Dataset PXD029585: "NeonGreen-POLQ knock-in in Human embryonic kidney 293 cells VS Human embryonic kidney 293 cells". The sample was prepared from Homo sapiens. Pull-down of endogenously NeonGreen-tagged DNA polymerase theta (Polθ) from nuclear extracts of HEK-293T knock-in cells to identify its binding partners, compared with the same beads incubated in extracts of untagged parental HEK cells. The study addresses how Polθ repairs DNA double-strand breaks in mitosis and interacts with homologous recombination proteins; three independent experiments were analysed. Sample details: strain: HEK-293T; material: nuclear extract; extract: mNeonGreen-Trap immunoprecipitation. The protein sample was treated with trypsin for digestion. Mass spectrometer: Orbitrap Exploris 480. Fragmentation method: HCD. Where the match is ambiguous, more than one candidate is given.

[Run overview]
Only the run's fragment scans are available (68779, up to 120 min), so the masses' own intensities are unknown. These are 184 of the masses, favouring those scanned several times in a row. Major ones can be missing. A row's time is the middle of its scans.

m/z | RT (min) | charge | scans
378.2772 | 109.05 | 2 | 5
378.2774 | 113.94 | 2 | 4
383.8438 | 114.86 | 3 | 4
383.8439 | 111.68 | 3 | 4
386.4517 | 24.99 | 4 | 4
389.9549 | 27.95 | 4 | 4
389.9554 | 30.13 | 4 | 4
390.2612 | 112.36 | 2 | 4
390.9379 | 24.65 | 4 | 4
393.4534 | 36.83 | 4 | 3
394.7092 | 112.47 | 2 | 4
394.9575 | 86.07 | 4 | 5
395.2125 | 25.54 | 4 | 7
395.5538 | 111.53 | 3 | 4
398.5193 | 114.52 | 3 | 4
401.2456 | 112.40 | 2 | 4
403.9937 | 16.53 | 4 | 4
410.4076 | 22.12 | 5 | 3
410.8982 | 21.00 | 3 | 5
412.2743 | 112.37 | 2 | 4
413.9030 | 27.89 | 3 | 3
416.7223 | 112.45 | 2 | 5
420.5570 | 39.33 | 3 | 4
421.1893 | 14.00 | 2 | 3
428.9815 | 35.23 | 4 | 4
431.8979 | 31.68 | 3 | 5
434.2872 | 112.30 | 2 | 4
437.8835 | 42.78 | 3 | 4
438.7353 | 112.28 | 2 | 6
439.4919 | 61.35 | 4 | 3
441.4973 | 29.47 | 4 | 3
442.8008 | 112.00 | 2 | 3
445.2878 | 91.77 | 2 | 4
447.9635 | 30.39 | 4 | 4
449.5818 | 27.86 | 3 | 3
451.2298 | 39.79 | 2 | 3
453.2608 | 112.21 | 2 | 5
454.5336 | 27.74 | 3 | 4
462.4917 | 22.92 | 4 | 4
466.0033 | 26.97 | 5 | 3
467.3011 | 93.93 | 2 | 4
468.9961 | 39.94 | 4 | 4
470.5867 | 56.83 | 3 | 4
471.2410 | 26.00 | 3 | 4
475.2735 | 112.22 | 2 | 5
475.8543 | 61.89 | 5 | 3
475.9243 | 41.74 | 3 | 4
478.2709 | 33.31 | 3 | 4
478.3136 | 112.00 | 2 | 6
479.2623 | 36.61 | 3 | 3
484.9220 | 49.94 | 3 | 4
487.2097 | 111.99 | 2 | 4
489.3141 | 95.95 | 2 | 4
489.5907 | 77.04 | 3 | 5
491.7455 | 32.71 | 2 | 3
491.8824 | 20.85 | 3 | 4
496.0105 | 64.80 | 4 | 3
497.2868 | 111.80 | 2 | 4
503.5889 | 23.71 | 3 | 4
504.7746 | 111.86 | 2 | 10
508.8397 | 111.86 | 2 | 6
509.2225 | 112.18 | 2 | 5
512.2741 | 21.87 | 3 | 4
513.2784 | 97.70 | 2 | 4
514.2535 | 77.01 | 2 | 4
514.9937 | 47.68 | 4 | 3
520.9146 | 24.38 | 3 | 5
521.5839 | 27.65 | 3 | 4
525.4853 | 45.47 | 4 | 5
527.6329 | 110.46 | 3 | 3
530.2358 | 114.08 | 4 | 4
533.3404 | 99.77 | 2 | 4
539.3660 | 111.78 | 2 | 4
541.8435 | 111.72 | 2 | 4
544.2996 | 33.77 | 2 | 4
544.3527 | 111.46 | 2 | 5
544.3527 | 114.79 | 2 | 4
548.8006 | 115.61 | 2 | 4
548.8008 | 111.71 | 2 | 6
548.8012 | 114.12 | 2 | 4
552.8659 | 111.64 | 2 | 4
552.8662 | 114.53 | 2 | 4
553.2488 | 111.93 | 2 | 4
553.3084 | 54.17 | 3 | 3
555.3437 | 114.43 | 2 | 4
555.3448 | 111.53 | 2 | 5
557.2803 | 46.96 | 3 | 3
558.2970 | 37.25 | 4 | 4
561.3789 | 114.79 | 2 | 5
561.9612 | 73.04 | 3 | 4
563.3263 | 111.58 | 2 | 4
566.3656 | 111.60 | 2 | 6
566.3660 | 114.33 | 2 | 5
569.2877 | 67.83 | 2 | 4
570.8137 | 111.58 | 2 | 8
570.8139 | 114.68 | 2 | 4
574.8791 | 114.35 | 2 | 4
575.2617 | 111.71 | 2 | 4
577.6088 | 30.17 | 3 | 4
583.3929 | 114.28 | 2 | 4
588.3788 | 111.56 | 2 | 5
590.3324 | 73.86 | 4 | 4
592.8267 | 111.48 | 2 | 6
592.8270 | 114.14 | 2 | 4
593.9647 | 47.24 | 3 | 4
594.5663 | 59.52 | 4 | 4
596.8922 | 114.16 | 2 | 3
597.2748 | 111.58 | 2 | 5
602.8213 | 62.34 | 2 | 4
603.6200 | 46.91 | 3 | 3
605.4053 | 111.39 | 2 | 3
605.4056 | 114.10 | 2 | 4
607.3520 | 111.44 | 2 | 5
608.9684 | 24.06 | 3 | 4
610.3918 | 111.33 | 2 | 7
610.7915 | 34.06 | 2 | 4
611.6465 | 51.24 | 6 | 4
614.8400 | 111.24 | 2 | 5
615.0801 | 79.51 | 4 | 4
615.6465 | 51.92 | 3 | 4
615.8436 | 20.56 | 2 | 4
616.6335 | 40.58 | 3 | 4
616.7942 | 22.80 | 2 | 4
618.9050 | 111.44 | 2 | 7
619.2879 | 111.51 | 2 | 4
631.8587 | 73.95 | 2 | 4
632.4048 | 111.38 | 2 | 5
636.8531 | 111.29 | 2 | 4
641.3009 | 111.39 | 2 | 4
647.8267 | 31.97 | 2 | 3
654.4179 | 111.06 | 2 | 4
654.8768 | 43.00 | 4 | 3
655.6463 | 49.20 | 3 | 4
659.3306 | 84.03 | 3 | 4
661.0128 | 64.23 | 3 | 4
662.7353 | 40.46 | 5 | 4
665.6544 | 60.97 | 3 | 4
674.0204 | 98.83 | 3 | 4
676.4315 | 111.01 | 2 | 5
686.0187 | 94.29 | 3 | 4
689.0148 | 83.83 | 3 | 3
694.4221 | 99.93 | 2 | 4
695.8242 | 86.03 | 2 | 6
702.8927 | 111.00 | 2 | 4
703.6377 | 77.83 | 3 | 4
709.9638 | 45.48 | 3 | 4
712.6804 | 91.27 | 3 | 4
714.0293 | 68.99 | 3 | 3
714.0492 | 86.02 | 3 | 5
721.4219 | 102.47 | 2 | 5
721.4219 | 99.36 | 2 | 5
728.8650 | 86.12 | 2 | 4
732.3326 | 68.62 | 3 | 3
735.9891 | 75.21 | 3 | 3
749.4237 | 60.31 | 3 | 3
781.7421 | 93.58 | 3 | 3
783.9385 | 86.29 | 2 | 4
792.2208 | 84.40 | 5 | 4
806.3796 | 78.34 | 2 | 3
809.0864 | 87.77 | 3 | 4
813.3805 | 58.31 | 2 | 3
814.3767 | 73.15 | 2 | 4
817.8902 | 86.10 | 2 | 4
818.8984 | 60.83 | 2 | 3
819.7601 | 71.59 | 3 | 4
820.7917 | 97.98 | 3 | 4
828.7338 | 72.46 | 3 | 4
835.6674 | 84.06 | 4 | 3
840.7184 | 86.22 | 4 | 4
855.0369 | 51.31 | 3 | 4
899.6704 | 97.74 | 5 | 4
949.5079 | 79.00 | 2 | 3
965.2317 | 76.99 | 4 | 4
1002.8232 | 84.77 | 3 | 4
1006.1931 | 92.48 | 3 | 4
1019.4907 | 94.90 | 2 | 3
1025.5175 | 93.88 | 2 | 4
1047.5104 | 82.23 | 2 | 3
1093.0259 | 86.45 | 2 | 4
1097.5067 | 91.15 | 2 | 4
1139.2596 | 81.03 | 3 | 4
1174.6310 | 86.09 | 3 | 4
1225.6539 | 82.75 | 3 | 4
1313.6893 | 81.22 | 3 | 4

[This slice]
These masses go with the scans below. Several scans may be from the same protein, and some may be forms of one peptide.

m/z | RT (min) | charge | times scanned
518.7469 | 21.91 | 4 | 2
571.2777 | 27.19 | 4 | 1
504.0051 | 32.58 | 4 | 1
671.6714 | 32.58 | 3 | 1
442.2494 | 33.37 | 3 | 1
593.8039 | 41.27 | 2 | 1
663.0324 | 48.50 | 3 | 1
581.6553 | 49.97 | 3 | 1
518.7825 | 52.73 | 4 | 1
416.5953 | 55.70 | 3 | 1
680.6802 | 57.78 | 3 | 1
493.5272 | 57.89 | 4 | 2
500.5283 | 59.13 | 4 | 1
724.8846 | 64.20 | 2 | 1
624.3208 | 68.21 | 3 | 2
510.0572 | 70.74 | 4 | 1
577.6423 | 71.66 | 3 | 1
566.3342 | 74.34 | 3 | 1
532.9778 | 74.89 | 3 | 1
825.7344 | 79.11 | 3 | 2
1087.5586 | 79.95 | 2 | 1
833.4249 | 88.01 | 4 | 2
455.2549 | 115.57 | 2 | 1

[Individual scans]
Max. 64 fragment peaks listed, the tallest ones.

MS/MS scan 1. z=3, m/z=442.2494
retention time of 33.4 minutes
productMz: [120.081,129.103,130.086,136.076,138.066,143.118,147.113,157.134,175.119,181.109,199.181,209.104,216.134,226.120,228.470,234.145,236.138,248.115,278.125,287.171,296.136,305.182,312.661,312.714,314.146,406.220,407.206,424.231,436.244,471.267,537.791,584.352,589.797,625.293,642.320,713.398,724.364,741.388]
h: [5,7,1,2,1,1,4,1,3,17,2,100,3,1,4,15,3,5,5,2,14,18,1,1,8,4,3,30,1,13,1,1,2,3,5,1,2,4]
Peak labels:
y1 175.119
y4 471.267
y4^2+ 236.138
y5 584.352
b5 642.320
b6 741.388
b5-NH3 625.293
b5-H2O^2+ 312.661
b6-NH3 724.364
a6 713.398
prec-H2O^3+ 436.244
Best candidate: QERVEVLPQAR 0.90
Protein: Cdc42 effector protein 1 (CDC42EP1, Q00587)

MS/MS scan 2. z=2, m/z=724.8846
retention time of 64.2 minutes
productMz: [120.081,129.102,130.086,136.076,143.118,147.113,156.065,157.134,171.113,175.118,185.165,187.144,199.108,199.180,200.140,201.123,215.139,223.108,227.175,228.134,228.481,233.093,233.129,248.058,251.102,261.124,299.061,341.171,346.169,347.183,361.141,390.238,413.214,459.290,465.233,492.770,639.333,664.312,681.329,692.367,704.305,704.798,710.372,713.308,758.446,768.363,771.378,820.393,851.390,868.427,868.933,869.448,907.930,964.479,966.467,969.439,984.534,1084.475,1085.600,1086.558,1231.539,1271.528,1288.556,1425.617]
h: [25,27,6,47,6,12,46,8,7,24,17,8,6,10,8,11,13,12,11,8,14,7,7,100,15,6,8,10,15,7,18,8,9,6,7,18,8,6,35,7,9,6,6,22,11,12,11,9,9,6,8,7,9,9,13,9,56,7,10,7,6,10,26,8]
Peak labels:
y1 147.113
y4 459.290
y7 758.446
y9 984.534
y9^2+ 492.770
b2 251.102
b4 465.233
y1-H2O 129.102
y1-NH3 130.086
b2-H2O 233.093
a2 223.108
PEGLEL internal 639.333
imm. Y 136.076
Best candidate: YSLTPEGLELAQK 0.99
Protein: Structure-specific endonuclease subunit MUS81 (MUS81, Q96NY9)

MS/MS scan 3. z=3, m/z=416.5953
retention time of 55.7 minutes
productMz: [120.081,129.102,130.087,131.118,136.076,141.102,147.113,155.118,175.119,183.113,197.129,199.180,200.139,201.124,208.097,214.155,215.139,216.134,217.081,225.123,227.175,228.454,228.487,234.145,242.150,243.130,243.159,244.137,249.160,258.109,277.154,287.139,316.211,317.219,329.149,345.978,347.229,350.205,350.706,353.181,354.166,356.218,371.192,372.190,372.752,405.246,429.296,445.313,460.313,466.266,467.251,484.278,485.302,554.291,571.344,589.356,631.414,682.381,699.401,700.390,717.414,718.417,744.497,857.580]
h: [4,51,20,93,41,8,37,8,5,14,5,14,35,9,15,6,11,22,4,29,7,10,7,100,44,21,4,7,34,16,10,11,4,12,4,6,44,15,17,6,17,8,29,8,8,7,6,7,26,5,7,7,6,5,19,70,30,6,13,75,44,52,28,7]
Peak labels:
y1 147.113
y3 317.219
y4 445.313
y6 631.414
y6^2+ 316.211
y7 744.497
y7^2+ 372.752
y8 857.580
y8^2+ 429.296
y1-H2O 129.102
y1-NH3 130.087
a2 200.139
imm. Y 136.076
Best candidate: NLYIISVKGIK 0.99
Protein: Large ribosomal subunit protein uL14 (RPL23, P62829)

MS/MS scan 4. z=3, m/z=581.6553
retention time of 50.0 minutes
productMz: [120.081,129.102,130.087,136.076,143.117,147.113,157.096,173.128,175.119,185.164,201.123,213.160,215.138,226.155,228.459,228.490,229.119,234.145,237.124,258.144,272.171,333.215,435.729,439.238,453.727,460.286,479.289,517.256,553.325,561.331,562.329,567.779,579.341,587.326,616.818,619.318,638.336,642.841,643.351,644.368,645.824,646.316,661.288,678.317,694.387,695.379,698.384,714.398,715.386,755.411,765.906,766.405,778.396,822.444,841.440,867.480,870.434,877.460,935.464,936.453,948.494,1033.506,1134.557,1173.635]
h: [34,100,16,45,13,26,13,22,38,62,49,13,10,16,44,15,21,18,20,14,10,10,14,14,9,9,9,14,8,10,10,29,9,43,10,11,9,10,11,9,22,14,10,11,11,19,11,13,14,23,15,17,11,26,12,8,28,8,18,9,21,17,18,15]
Peak labels:
y1 147.113
y2 234.145
y3 333.215
y5 562.329
y7 778.396
y8 877.460
y8^2+ 439.238
y9 948.494
y11 1173.635
y11^2+ 587.326
y14^2+ 765.906
y15^2+ 822.444
b2 213.160
b14^2+ 755.411
y1-H2O 129.102
y1-NH3 130.087
y12-H2O^2+ 642.841
a2 185.164
y14^2+ 13C 766.405
Best candidate: VLDLEPKAVTDQTVSK 0.99
Protein: Coilin (COIL, P38432)

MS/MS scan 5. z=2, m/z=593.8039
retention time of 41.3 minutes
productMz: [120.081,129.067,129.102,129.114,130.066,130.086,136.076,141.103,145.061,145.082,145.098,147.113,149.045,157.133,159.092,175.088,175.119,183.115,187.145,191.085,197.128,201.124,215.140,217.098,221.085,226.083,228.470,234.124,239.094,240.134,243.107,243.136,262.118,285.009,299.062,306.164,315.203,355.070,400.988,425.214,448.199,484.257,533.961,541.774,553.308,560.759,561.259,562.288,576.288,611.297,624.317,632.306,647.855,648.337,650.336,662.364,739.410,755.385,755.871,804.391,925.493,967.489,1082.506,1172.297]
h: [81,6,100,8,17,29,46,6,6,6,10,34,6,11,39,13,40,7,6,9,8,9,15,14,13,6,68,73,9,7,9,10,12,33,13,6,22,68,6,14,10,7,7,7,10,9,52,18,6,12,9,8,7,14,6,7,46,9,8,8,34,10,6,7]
Peak labels:
y1 147.113
y3 315.203
y5 553.308
y7 739.410
y8 925.493
b2 262.118
b3 448.199
y1-H2O 129.102
y1-NH3 130.086
y2-NH3 201.124
a2 234.124
SVTH internal 425.214
imm. F 120.081
imm. W 159.092
Best candidate: NFWSVTHPAK 0.99
Protein: Ubiquitin carboxyl-terminal hydrolase 36 (USP36, Q9P275)

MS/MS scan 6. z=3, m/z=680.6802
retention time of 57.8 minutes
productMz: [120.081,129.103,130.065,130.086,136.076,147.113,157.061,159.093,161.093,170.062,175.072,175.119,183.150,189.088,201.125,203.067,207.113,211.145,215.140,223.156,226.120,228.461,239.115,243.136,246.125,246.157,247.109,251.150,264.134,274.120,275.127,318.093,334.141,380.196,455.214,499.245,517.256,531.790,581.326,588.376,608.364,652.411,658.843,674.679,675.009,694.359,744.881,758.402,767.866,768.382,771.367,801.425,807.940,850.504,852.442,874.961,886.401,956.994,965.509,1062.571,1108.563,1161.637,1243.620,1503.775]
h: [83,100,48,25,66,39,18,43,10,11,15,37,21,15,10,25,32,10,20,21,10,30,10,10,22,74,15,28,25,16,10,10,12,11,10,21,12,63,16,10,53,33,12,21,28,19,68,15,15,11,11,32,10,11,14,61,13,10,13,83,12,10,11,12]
Peak labels:
y1 175.119
y2 246.157
y11^2+ 658.843
y12^2+ 694.359
y13^2+ 744.881
y14^2+ 801.425
y15^2+ 874.961
b2-H2O 274.120
a2 264.134
prec-H2O^3+ 674.679
prec-NH3^3+ 675.009
imm. F 120.081
imm. Y 136.076
Best candidate: QYFITAGLRDTHIYDAR 0.90
Protein: WD repeat-containing protein 76 (WDR76, Q9H967)
Likely co-fragmented peptide: SDDDGFEIVPIEDPAKHR (3+), giving b2 203.067, b3 318.093, y5 608.364, y9 1062.571, y10 1161.637

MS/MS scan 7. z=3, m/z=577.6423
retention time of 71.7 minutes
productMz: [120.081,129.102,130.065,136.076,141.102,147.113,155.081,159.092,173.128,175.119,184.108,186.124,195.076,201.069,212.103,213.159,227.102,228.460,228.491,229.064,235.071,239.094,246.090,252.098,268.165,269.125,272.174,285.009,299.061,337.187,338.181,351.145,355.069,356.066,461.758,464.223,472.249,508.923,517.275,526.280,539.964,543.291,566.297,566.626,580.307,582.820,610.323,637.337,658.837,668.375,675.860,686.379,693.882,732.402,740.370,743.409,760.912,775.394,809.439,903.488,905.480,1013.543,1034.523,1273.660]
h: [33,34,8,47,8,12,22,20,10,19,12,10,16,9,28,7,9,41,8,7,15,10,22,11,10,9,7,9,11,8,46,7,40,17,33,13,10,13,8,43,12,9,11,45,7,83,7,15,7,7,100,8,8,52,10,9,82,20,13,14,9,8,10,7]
Peak labels:
y1 147.113
y7 775.394
y8 903.488
y12^2+ 637.337
y13^2+ 693.882
b2 246.090
y1-H2O 129.102
b2-NH3 229.064
Best candidate: MNVLADALKSINNAEK 0.90
Protein: Small ribosomal subunit protein uS8 (RPS15A, P62244)

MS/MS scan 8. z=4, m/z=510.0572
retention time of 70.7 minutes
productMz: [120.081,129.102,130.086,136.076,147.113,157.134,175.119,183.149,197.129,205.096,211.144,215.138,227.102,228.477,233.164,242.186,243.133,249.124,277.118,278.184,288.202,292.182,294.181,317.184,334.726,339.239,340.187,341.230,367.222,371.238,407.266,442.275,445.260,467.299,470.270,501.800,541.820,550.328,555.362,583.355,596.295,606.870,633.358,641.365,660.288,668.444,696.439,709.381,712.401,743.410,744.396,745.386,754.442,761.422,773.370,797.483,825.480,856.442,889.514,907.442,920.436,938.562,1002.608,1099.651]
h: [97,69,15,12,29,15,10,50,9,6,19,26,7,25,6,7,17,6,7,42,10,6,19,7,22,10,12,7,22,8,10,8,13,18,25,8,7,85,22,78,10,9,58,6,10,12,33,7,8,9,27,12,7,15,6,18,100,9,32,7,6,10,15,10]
Peak labels:
y1 147.113
y2 294.181
y3 407.266
y5 633.358
y5^2+ 317.184
y6 761.422
y7 889.514
y7^2+ 445.260
y8 1002.608
y8^2+ 501.800
y9 1099.651
y9^2+ 550.328
y9^3+ 367.222
y10^2+ 606.870
b3 341.230
b4 470.270
b5 583.355
b5^2+ 292.182
b6 696.439
b7 825.480
b8 938.562
y1-H2O 129.102
y1-NH3 130.086
y6-H2O 743.410
y6-NH3 744.396
y9-NH3^2+ 541.820
a2 157.134
a4 442.275
a5 555.362
a6 668.444
a7 797.483
LP-CO internal 183.149
LP internal 211.144
EI-CO internal 215.138
PE internal 227.102
LK internal 242.186
EI internal 243.133
PLK internal 339.239
ELP internal 340.187
PLKQ internal 467.299
imm. F 120.081
Best candidate: AIREIIELPLKQPELFK 0.99
Protein: ATPase family gene 2 protein homolog A (AFG2A, Q8NB90)

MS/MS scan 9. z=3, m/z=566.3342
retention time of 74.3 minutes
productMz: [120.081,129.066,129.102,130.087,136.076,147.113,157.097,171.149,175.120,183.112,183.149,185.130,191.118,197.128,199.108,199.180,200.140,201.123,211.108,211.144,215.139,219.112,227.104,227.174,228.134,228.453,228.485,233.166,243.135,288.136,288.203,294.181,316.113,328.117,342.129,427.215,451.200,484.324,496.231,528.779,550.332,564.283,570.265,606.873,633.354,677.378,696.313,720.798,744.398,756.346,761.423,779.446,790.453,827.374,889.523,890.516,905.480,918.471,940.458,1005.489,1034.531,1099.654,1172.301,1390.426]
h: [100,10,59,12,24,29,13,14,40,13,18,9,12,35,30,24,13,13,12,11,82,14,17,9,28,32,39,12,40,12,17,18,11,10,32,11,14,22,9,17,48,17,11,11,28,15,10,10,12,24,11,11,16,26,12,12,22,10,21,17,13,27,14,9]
Relative to scan 8, this peptide measures about 340.22 Da lighter. Shared peaks include scan 8's y1, y2, y5, y6, y7, y9, y9^2+ and y10^2+. Moved by the same mass: scan 8's b5 to 243.135 (b2 here).
Peak labels:
y1 147.113
y2 294.181
y5 633.354
y6 761.423
y7 889.523
y9 1099.654
y9^2+ 550.332
y10^2+ 606.873
b2 243.135
y1-H2O 129.102
y1-NH3 130.087
y6-NH3 744.398
a2 215.139
imm. F 120.081
Best candidate: EIIELPLKQPELFK 0.99
Protein: ATPase family gene 2 protein homolog A (AFG2A, Q8NB90)

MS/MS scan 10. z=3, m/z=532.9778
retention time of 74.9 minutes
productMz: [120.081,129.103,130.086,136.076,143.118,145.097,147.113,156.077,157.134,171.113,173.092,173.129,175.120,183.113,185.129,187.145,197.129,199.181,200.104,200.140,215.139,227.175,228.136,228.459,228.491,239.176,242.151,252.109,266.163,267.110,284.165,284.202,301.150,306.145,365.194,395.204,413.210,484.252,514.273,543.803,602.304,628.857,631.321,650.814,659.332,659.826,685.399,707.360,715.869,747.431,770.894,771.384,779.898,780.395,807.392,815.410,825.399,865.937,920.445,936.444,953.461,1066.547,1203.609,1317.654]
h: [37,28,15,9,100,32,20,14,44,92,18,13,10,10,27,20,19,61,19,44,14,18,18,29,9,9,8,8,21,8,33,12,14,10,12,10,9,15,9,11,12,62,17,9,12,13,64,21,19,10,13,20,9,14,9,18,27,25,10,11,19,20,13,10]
Peak labels:
y1 175.120
y11^2+ 543.803
y13^2+ 628.857
y14^2+ 685.399
b2 228.136
a2 200.140
Best candidate: NLLGLALGRLEGGSAR 0.90
Protein: Ribonuclease P protein subunit p25-like protein (RPP25L, Q8N5L8)

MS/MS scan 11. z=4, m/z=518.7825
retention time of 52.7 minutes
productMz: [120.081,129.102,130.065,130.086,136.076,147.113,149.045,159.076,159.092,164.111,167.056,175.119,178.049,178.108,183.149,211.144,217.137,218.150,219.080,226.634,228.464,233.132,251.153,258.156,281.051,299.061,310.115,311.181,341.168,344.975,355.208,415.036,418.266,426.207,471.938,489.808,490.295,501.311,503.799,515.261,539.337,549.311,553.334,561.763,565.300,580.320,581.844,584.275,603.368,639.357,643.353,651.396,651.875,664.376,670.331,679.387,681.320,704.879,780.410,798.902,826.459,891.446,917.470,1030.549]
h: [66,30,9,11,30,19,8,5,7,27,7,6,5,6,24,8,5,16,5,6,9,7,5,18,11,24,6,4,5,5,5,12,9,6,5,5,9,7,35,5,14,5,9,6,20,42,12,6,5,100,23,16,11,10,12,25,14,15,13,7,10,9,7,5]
Peak labels:
y1 147.113
y4 418.266
y5 565.300
y6 664.376
b3^2+ 164.111
b10^2+ 503.799
b11^2+ 553.334
b12^2+ 581.844
b13^2+ 639.357
b14^2+ 704.879
y1-H2O 129.102
y1-NH3 130.086
Best candidate: GRLNRLPAAGVGDMVM[+15.9949]ATVK 0.90
Protein: Large ribosomal subunit protein uL14 (RPL23, P62829)

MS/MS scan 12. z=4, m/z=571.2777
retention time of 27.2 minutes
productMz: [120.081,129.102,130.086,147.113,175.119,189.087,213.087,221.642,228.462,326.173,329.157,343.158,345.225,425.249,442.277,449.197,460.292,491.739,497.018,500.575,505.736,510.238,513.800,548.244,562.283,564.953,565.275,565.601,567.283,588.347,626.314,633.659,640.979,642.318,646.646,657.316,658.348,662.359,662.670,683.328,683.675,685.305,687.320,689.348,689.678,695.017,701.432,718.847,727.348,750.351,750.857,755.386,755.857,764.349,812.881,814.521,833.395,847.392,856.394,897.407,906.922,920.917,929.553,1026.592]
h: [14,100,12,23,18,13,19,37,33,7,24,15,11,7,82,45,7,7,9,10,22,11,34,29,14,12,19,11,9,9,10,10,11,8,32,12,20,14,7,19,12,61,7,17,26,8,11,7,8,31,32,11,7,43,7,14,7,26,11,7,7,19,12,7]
Peak labels:
y1 175.119
y3 345.225
y4 442.277
y4^2+ 221.642
y6 658.348
y17^3+ 646.646
y18^3+ 689.348
b13^2+ 764.349
b14^2+ 812.881
b15^2+ 856.394
b16^2+ 920.917
y4-NH3 425.249
b7-NH3 833.395
b15-H2O^2+ 847.392
a2 189.087
RDG internal 329.157
imm. F 120.081
y18^3+ 13C 689.678
Best candidate: SEKPHDRDRDGSFPSEPGLR 0.90
Protein: Cdc42 effector protein 1 (CDC42EP1, Q00587)
Likely co-fragmented peptide: FREDHPDLIQNAKK (3+), giving y1 147.113, b4 548.244, y5 588.347, b5 685.305, y6 701.432, y7 814.521, y9 1026.592

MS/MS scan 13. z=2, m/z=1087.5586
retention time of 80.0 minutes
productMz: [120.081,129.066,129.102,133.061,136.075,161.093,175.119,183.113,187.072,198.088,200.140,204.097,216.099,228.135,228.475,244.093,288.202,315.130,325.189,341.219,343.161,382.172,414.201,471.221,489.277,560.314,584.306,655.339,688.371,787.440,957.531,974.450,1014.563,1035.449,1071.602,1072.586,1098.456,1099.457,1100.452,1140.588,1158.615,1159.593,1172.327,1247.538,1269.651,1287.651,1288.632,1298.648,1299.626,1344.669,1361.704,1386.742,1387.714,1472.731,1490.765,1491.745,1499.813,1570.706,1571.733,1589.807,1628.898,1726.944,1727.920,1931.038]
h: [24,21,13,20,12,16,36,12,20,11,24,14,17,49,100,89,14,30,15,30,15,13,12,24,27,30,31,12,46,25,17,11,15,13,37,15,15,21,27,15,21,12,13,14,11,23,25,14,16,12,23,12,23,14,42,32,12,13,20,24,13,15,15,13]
Peak labels: nothing assigned
Best candidate: unknown

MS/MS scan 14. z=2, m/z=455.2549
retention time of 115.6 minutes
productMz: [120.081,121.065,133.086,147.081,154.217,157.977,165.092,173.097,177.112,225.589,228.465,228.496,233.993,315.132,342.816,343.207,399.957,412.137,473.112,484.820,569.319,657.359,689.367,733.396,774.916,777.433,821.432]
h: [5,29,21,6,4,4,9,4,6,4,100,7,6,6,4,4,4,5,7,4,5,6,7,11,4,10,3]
Peak labels: nothing assigned
Best candidate: no peptide assigned

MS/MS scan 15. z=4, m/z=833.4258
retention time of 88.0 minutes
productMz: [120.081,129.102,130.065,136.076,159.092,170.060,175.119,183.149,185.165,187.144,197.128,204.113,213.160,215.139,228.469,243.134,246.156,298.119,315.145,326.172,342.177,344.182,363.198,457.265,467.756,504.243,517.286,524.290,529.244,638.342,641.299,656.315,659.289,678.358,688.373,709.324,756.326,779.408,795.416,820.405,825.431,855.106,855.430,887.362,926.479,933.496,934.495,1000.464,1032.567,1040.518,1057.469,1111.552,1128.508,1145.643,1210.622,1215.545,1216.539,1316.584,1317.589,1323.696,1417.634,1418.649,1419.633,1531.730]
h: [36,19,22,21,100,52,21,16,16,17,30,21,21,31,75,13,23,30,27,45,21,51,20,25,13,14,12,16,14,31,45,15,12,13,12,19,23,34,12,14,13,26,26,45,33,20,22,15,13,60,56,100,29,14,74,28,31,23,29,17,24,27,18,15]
Peak labels:
y1 175.119
y2 246.156
y4 504.243
y5 641.299
y6 756.326
y7 887.362
y8 1000.464
y9 1057.469
y9^2+ 529.244
y10 1128.508
y11 1215.545
y12 1316.584
y13 1417.634
y13^2+ 709.324
y20^2+ 1111.552
b2 315.145
b5 656.315
b2-NH3 298.119
NNL internal 342.177
imm. F 120.081
imm. W 159.092
y11 13C 1216.539
y12 13C 1317.589
y13 13C 1418.649
Best candidate: WQNNLLPSRQFGFIVLTTSAGIMDHEEAR 0.99
Protein: Small ribosomal subunit protein uS8 (RPS15A, P62244)

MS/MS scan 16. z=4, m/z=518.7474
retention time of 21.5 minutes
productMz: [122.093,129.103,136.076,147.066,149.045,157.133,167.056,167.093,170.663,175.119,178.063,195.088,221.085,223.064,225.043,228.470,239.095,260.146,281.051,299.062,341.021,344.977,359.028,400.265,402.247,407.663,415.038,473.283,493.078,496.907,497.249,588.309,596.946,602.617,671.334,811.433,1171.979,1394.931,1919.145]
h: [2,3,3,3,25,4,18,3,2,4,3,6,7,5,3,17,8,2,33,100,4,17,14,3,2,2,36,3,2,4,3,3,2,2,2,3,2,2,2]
Peak labels: nothing assigned
Best candidate: unidentified

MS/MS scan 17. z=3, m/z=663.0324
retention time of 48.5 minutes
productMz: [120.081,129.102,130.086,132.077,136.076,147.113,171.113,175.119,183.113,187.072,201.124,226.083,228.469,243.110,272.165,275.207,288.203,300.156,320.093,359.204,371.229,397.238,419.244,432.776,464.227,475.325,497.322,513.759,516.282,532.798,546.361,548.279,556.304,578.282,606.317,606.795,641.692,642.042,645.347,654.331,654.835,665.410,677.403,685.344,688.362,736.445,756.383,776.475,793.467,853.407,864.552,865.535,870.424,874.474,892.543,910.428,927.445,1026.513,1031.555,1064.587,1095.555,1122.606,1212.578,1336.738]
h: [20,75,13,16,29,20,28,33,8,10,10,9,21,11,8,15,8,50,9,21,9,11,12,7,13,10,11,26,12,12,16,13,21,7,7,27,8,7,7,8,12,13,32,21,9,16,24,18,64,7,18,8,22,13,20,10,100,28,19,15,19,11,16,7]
Peak labels:
y1 147.113
y2 275.207
y4 475.325
y5 546.361
y6 677.403
y7 776.475
y10 1095.555
y10^2+ 548.279
b4 497.322
b6 665.410
b7 736.445
b8 793.467
b8^2+ 397.238
b9 892.543
b11 1064.587
b11^2+ 532.798
b12^2+ 606.317
y1-H2O 129.102
y1-NH3 130.086
y10-CH4SO 1031.555
y10-CH4SO^2+ 516.282
y14-H2O^2+ 688.362
GDM[+15.9949] internal 320.093
Best candidate: LNRLPAAGVGDM[+15.9949]VMATVKK 0.99
Protein: Large ribosomal subunit protein uL14 (RPL23, P62829)

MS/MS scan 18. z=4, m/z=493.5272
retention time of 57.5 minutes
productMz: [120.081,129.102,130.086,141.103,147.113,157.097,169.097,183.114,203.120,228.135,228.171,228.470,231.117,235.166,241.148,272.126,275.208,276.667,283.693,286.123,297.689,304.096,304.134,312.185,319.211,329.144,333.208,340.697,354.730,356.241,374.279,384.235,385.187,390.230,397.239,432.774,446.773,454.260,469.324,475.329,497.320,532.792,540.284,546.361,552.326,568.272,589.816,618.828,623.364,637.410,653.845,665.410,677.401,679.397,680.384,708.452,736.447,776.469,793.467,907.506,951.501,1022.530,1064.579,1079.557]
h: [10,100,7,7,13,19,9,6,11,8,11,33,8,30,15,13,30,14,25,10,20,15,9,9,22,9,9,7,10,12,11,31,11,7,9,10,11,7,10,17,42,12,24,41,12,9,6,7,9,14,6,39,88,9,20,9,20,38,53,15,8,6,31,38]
Relative to scan 17, this peptide measures about 16.00 Da lighter. The peaks in common include scan 17's b11, b11^2+, y1, y2, y4, y5, y6 and y7. Shifted by that mass, divided by the ion's charge: scan 17's y10 to 1079.557, y10^2+ to 540.284.
Peak labels:
y1 147.113
y2 275.208
y3 374.279
y4 475.329
y5 546.361
y6 677.401
y7 776.469
y8 907.506
y8^2+ 454.260
y9 1022.530
y10 1079.557
y10^2+ 540.284
y11^2+ 589.816
y13^2+ 653.845
b2 228.135
b3 384.235
b4 497.320
b5^2+ 297.689
b6 665.410
b6^2+ 333.208
b7 736.447
b8 793.467
b8^2+ 397.239
b9^2+ 446.773
b11 1064.579
b11^2+ 532.792
y1-H2O 129.102
y1-NH3 130.086
a3 356.241
a4 469.324
a6 637.410
a7 708.452
PA-CO internal 141.103
GV internal 157.097
PA internal 169.097
MV-CO internal 203.120
VK internal 228.171
MV internal 231.117
VGD internal 272.126
MAT-H2O internal 286.123
GDM internal 304.096
MAT internal 304.134
GVGD internal 329.144
Best candidate: LNRLPAAGVGDMVMATVKK 0.99
Protein: Large ribosomal subunit protein uL14 (RPL23, P62829)

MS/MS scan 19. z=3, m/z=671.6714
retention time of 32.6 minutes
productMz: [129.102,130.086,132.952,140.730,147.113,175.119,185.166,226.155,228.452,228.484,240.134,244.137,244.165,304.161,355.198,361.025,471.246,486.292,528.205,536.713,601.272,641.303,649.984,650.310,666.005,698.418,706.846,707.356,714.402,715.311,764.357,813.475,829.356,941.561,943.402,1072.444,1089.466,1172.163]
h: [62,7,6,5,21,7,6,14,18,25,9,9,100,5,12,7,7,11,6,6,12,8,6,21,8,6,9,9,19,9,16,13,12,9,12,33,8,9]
Peak labels:
y1 147.113
y2 244.165
y4 486.292
y6 714.402
y7 813.475
y8 941.561
b2 244.137
b5 601.272
b6 715.311
b7 829.356
b8 943.402
b9 1072.444
b11^2+ 650.310
b12^2+ 706.846
b13^2+ 764.357
y1-H2O 129.102
y1-NH3 130.086
y2-H2O 226.155
y3-H2O 355.198
b9-NH3^2+ 528.205
b11-H2O^2+ 641.303
prec-NH3^3+ 666.005
LDLE internal 471.246
Best candidate: SRENNNNNEKVLDLEPK 0.99
Protein: Coilin (COIL, P38432)

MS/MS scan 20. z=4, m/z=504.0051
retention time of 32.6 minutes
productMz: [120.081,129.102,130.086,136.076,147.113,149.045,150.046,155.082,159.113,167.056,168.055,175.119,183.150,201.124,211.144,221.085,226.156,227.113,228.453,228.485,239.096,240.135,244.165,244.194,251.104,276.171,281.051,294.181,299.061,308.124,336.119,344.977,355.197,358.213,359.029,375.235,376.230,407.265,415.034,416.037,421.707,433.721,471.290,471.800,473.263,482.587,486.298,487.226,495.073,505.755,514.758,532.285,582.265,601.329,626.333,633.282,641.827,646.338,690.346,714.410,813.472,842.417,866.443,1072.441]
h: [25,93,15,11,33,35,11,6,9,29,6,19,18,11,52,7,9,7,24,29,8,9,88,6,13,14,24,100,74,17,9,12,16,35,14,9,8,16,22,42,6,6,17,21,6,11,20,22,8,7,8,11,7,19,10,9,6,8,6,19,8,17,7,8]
Same neutral mass as scan 19, at another charge and at about the same time. The peaks in common include scan 19's b9, y1, y2, y4, y6 and y7.
Peak labels:
y1 147.113
y2 244.165
y4 486.298
y6 714.410
y7 813.472
y8^2+ 471.290
b4 487.226
b9 1072.441
y1-H2O 129.102
y1-NH3 130.086
y2-H2O 226.156
y3-H2O 355.197
b2-NH3 227.113
Best candidate: SRENNNNNEKVLDLEPK 0.99
Protein: Coilin (COIL, P38432)

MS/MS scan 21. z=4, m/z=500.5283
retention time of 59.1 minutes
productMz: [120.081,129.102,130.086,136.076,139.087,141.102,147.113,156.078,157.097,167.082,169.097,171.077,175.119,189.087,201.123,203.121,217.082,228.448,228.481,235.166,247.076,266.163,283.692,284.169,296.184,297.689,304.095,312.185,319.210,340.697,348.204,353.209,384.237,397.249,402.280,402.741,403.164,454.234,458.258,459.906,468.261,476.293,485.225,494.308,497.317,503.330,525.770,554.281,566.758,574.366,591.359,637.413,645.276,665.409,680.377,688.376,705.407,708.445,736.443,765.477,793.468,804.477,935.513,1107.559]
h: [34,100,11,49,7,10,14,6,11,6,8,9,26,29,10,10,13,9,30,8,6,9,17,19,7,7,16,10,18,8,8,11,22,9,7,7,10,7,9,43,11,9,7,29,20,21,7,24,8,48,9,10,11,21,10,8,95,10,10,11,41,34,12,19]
Relative to scan 18, the neutral mass is about 28.00 Da heavier. Shared peaks include scan 18's b3, b4, b5^2+, b6, b7, b8 and y1. Moved by the same mass, divided by the ion's charge: scan 18's y5 to 574.366, y6 to 705.407, y7 to 804.477, y8 to 935.513, y8^2+ to 468.261.
Peak labels:
y1 147.113
y5 574.366
y6 705.407
y7 804.477
y7^2+ 402.741
y8 935.513
y8^2+ 468.261
y9^2+ 525.770
y10 1107.559
y10^2+ 554.281
b3 384.237
b4 497.317
b5^2+ 297.689
b6 665.409
b7 736.443
b8 793.468
y1-H2O 129.102
y1-NH3 130.086
y6-NH3 688.376
a6 637.413
a8 765.477
GDM internal 304.095
VGDM internal 403.164
Best candidate: LNRLPAAGVGDMVMAT[+27.9949]VKK 0.85
Protein: Large ribosomal subunit protein uL14 (RPL23, P62829)

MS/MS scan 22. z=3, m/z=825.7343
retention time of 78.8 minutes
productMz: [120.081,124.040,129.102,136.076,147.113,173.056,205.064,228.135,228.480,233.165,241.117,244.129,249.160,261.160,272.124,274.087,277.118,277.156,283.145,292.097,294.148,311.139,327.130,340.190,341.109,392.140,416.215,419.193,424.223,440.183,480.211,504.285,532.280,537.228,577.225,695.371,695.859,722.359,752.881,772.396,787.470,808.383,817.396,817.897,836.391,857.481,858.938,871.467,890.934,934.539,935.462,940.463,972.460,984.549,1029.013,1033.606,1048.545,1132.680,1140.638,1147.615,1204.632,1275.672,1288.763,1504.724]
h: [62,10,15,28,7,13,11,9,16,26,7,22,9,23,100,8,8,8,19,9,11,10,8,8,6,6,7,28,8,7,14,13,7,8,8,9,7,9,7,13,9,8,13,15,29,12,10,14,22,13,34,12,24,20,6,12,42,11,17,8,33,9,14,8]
Peak labels:
y1 147.113
y2 294.148
y4 480.211
y6 722.359
y7 836.391
y8 935.462
y9 1048.545
y10 1147.615
y11 1204.632
y12 1275.672
y13^2+ 695.371
y14 1504.724
y14^2+ 752.881
y15^2+ 817.396
y16^2+ 890.934
y17^2+ 972.460
y18^2+ 1029.013
b2 173.056
b3 272.124
b4 419.193
b5 532.280
y1-H2O 129.102
y2-NH3 277.118
y4-CH4SO 416.215
y7-CH4SO 772.396
y8-CH4SO 871.467
y9-CH4SO 984.549
y11-CH4SO 1140.638
y15-H2O^2+ 808.383
y17-CH4SO^2+ 940.463
a3 244.129
a5 504.285
AGV internal 228.135
FL-CO internal 233.165
LY-CO internal 249.160
FL internal 261.160
LY internal 277.156
YF-CO internal 283.145
YF internal 311.139
FLY internal 424.223
YFE internal 440.183
imm. F 120.081
imm. Y 136.076
y15^2+ 13C 817.897
Best candidate: DGVFLYFEDNAGVIVNNKGEM[+15.9949]K 0.99
Protein: Large ribosomal subunit protein uL14 (RPL23, P62829)
Likely co-fragmented peptide: GM[+15.9949]SLNLEPDNVGVVVFGNDKLIK (3+), giving b2 205.064, b3 292.097, y7 787.470, y8 934.539, y9 1033.606, y10 1132.680, y12 1288.763

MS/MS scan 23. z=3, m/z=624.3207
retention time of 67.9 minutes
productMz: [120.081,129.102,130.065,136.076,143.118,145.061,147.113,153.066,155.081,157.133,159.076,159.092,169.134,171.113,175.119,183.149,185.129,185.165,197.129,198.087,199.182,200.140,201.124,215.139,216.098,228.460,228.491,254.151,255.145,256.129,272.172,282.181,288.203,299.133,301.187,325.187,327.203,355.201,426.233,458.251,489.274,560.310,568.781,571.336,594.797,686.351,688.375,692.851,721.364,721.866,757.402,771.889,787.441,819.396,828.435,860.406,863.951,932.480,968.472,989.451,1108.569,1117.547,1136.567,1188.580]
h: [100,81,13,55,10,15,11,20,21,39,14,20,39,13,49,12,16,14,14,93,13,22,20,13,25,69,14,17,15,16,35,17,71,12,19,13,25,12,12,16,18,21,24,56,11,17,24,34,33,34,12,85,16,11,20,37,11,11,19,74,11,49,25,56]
Peak labels:
y1 175.119
y2 272.172
y3 458.251
y4 571.336
y5 686.351
y6 757.402
y7 860.406
y8 989.451
y9 1117.547
y10 1188.580
y10^2+ 594.797
y12^2+ 692.851
y13^2+ 721.364
y14^2+ 771.889
y15^2+ 828.435
y16^2+ 863.951
b2 145.061
b3 216.098
y2-NH3 255.145
b3-H2O 198.087
VA-CO internal 143.118
GP internal 155.081
AI-CO internal 157.133
SA internal 159.076
PV-CO internal 169.134
VA internal 171.113
AI internal 185.129
PV internal 197.129
AK internal 200.140
IT internal 215.139
GPV internal 254.151
TGP internal 256.129
GPVA internal 325.187
imm. W 159.092
y13^2+ 13C 721.866
Best candidate: GSAITGPVAKECADLWPR 0.99
Protein: Large ribosomal subunit protein uL14 (RPL23, P62829)

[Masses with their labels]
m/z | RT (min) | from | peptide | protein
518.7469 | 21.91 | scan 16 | not assigned | -
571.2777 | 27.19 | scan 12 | SEKPHDRDRDGSFPSEPGLR | CDC42EP1
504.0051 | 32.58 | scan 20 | SRENNNNNEKVLDLEPK | COIL
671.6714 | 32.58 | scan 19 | SRENNNNNEKVLDLEPK | COIL
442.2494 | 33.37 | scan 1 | QERVEVLPQAR | CDC42EP1
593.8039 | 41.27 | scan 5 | NFWSVTHPAK | USP36
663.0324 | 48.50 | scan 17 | LNRLPAAGVGDM[+15.9949]VMATVKK | RPL23
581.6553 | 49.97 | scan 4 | VLDLEPKAVTDQTVSK | COIL
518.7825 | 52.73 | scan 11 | GRLNRLPAAGVGDMVM[+15.9949]ATVK | RPL23
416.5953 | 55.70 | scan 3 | NLYIISVKGIK | RPL23
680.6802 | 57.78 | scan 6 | QYFITAGLRDTHIYDAR | WDR76
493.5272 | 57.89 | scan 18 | LNRLPAAGVGDMVMATVKK | RPL23
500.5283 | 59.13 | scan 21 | LNRLPAAGVGDMVMAT[+27.9949]VKK | RPL23
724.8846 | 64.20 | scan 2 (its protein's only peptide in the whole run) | YSLTPEGLELAQK | MUS81 (rests on one peptide)
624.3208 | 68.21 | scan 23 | GSAITGPVAKECADLWPR | RPL23
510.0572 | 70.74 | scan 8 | AIREIIELPLKQPELFK | AFG2A
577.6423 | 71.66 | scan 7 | MNVLADALKSINNAEK | RPS15A
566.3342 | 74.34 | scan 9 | EIIELPLKQPELFK | AFG2A
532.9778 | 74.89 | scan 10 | NLLGLALGRLEGGSAR | RPP25L
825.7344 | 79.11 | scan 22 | DGVFLYFEDNAGVIVNNKGEM[+15.9949]K | RPL23
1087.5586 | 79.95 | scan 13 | not assigned | -
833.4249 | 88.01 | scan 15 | WQNNLLPSRQFGFIVLTTSAGIMDHEEAR | RPS15A
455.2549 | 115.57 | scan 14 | not assigned | -

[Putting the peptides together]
- Scans 1 and 12: 2 peptides of Cdc42 effector protein 1 (CDC42EP1, Q00587). These scans cover residues 169-188 and 338-348 of its 391 residues.
- Scans 3, 11, 17, 18, 21, 22 and 23: 5 peptides of Large ribosomal subunit protein uL14 (RPL23, P62829). These scans cover residues 36-67 and 92-131 of its 140 residues.
- Scans 4, 19 and 20: 2 peptides of Coilin (COIL, P38432). These scans cover residues 135-160 of its 576 residues.
- Scans 7 and 15: 2 peptides of Small ribosomal subunit protein uS8 (RPS15A, P62244). These scans cover residues 4-19 and 89-117 of its 130 residues.
- Scans 8 and 9: 2 peptides of ATPase family gene 2 protein homolog A (AFG2A, Q8NB90). These scans cover residues 364-380 of its 893 residues.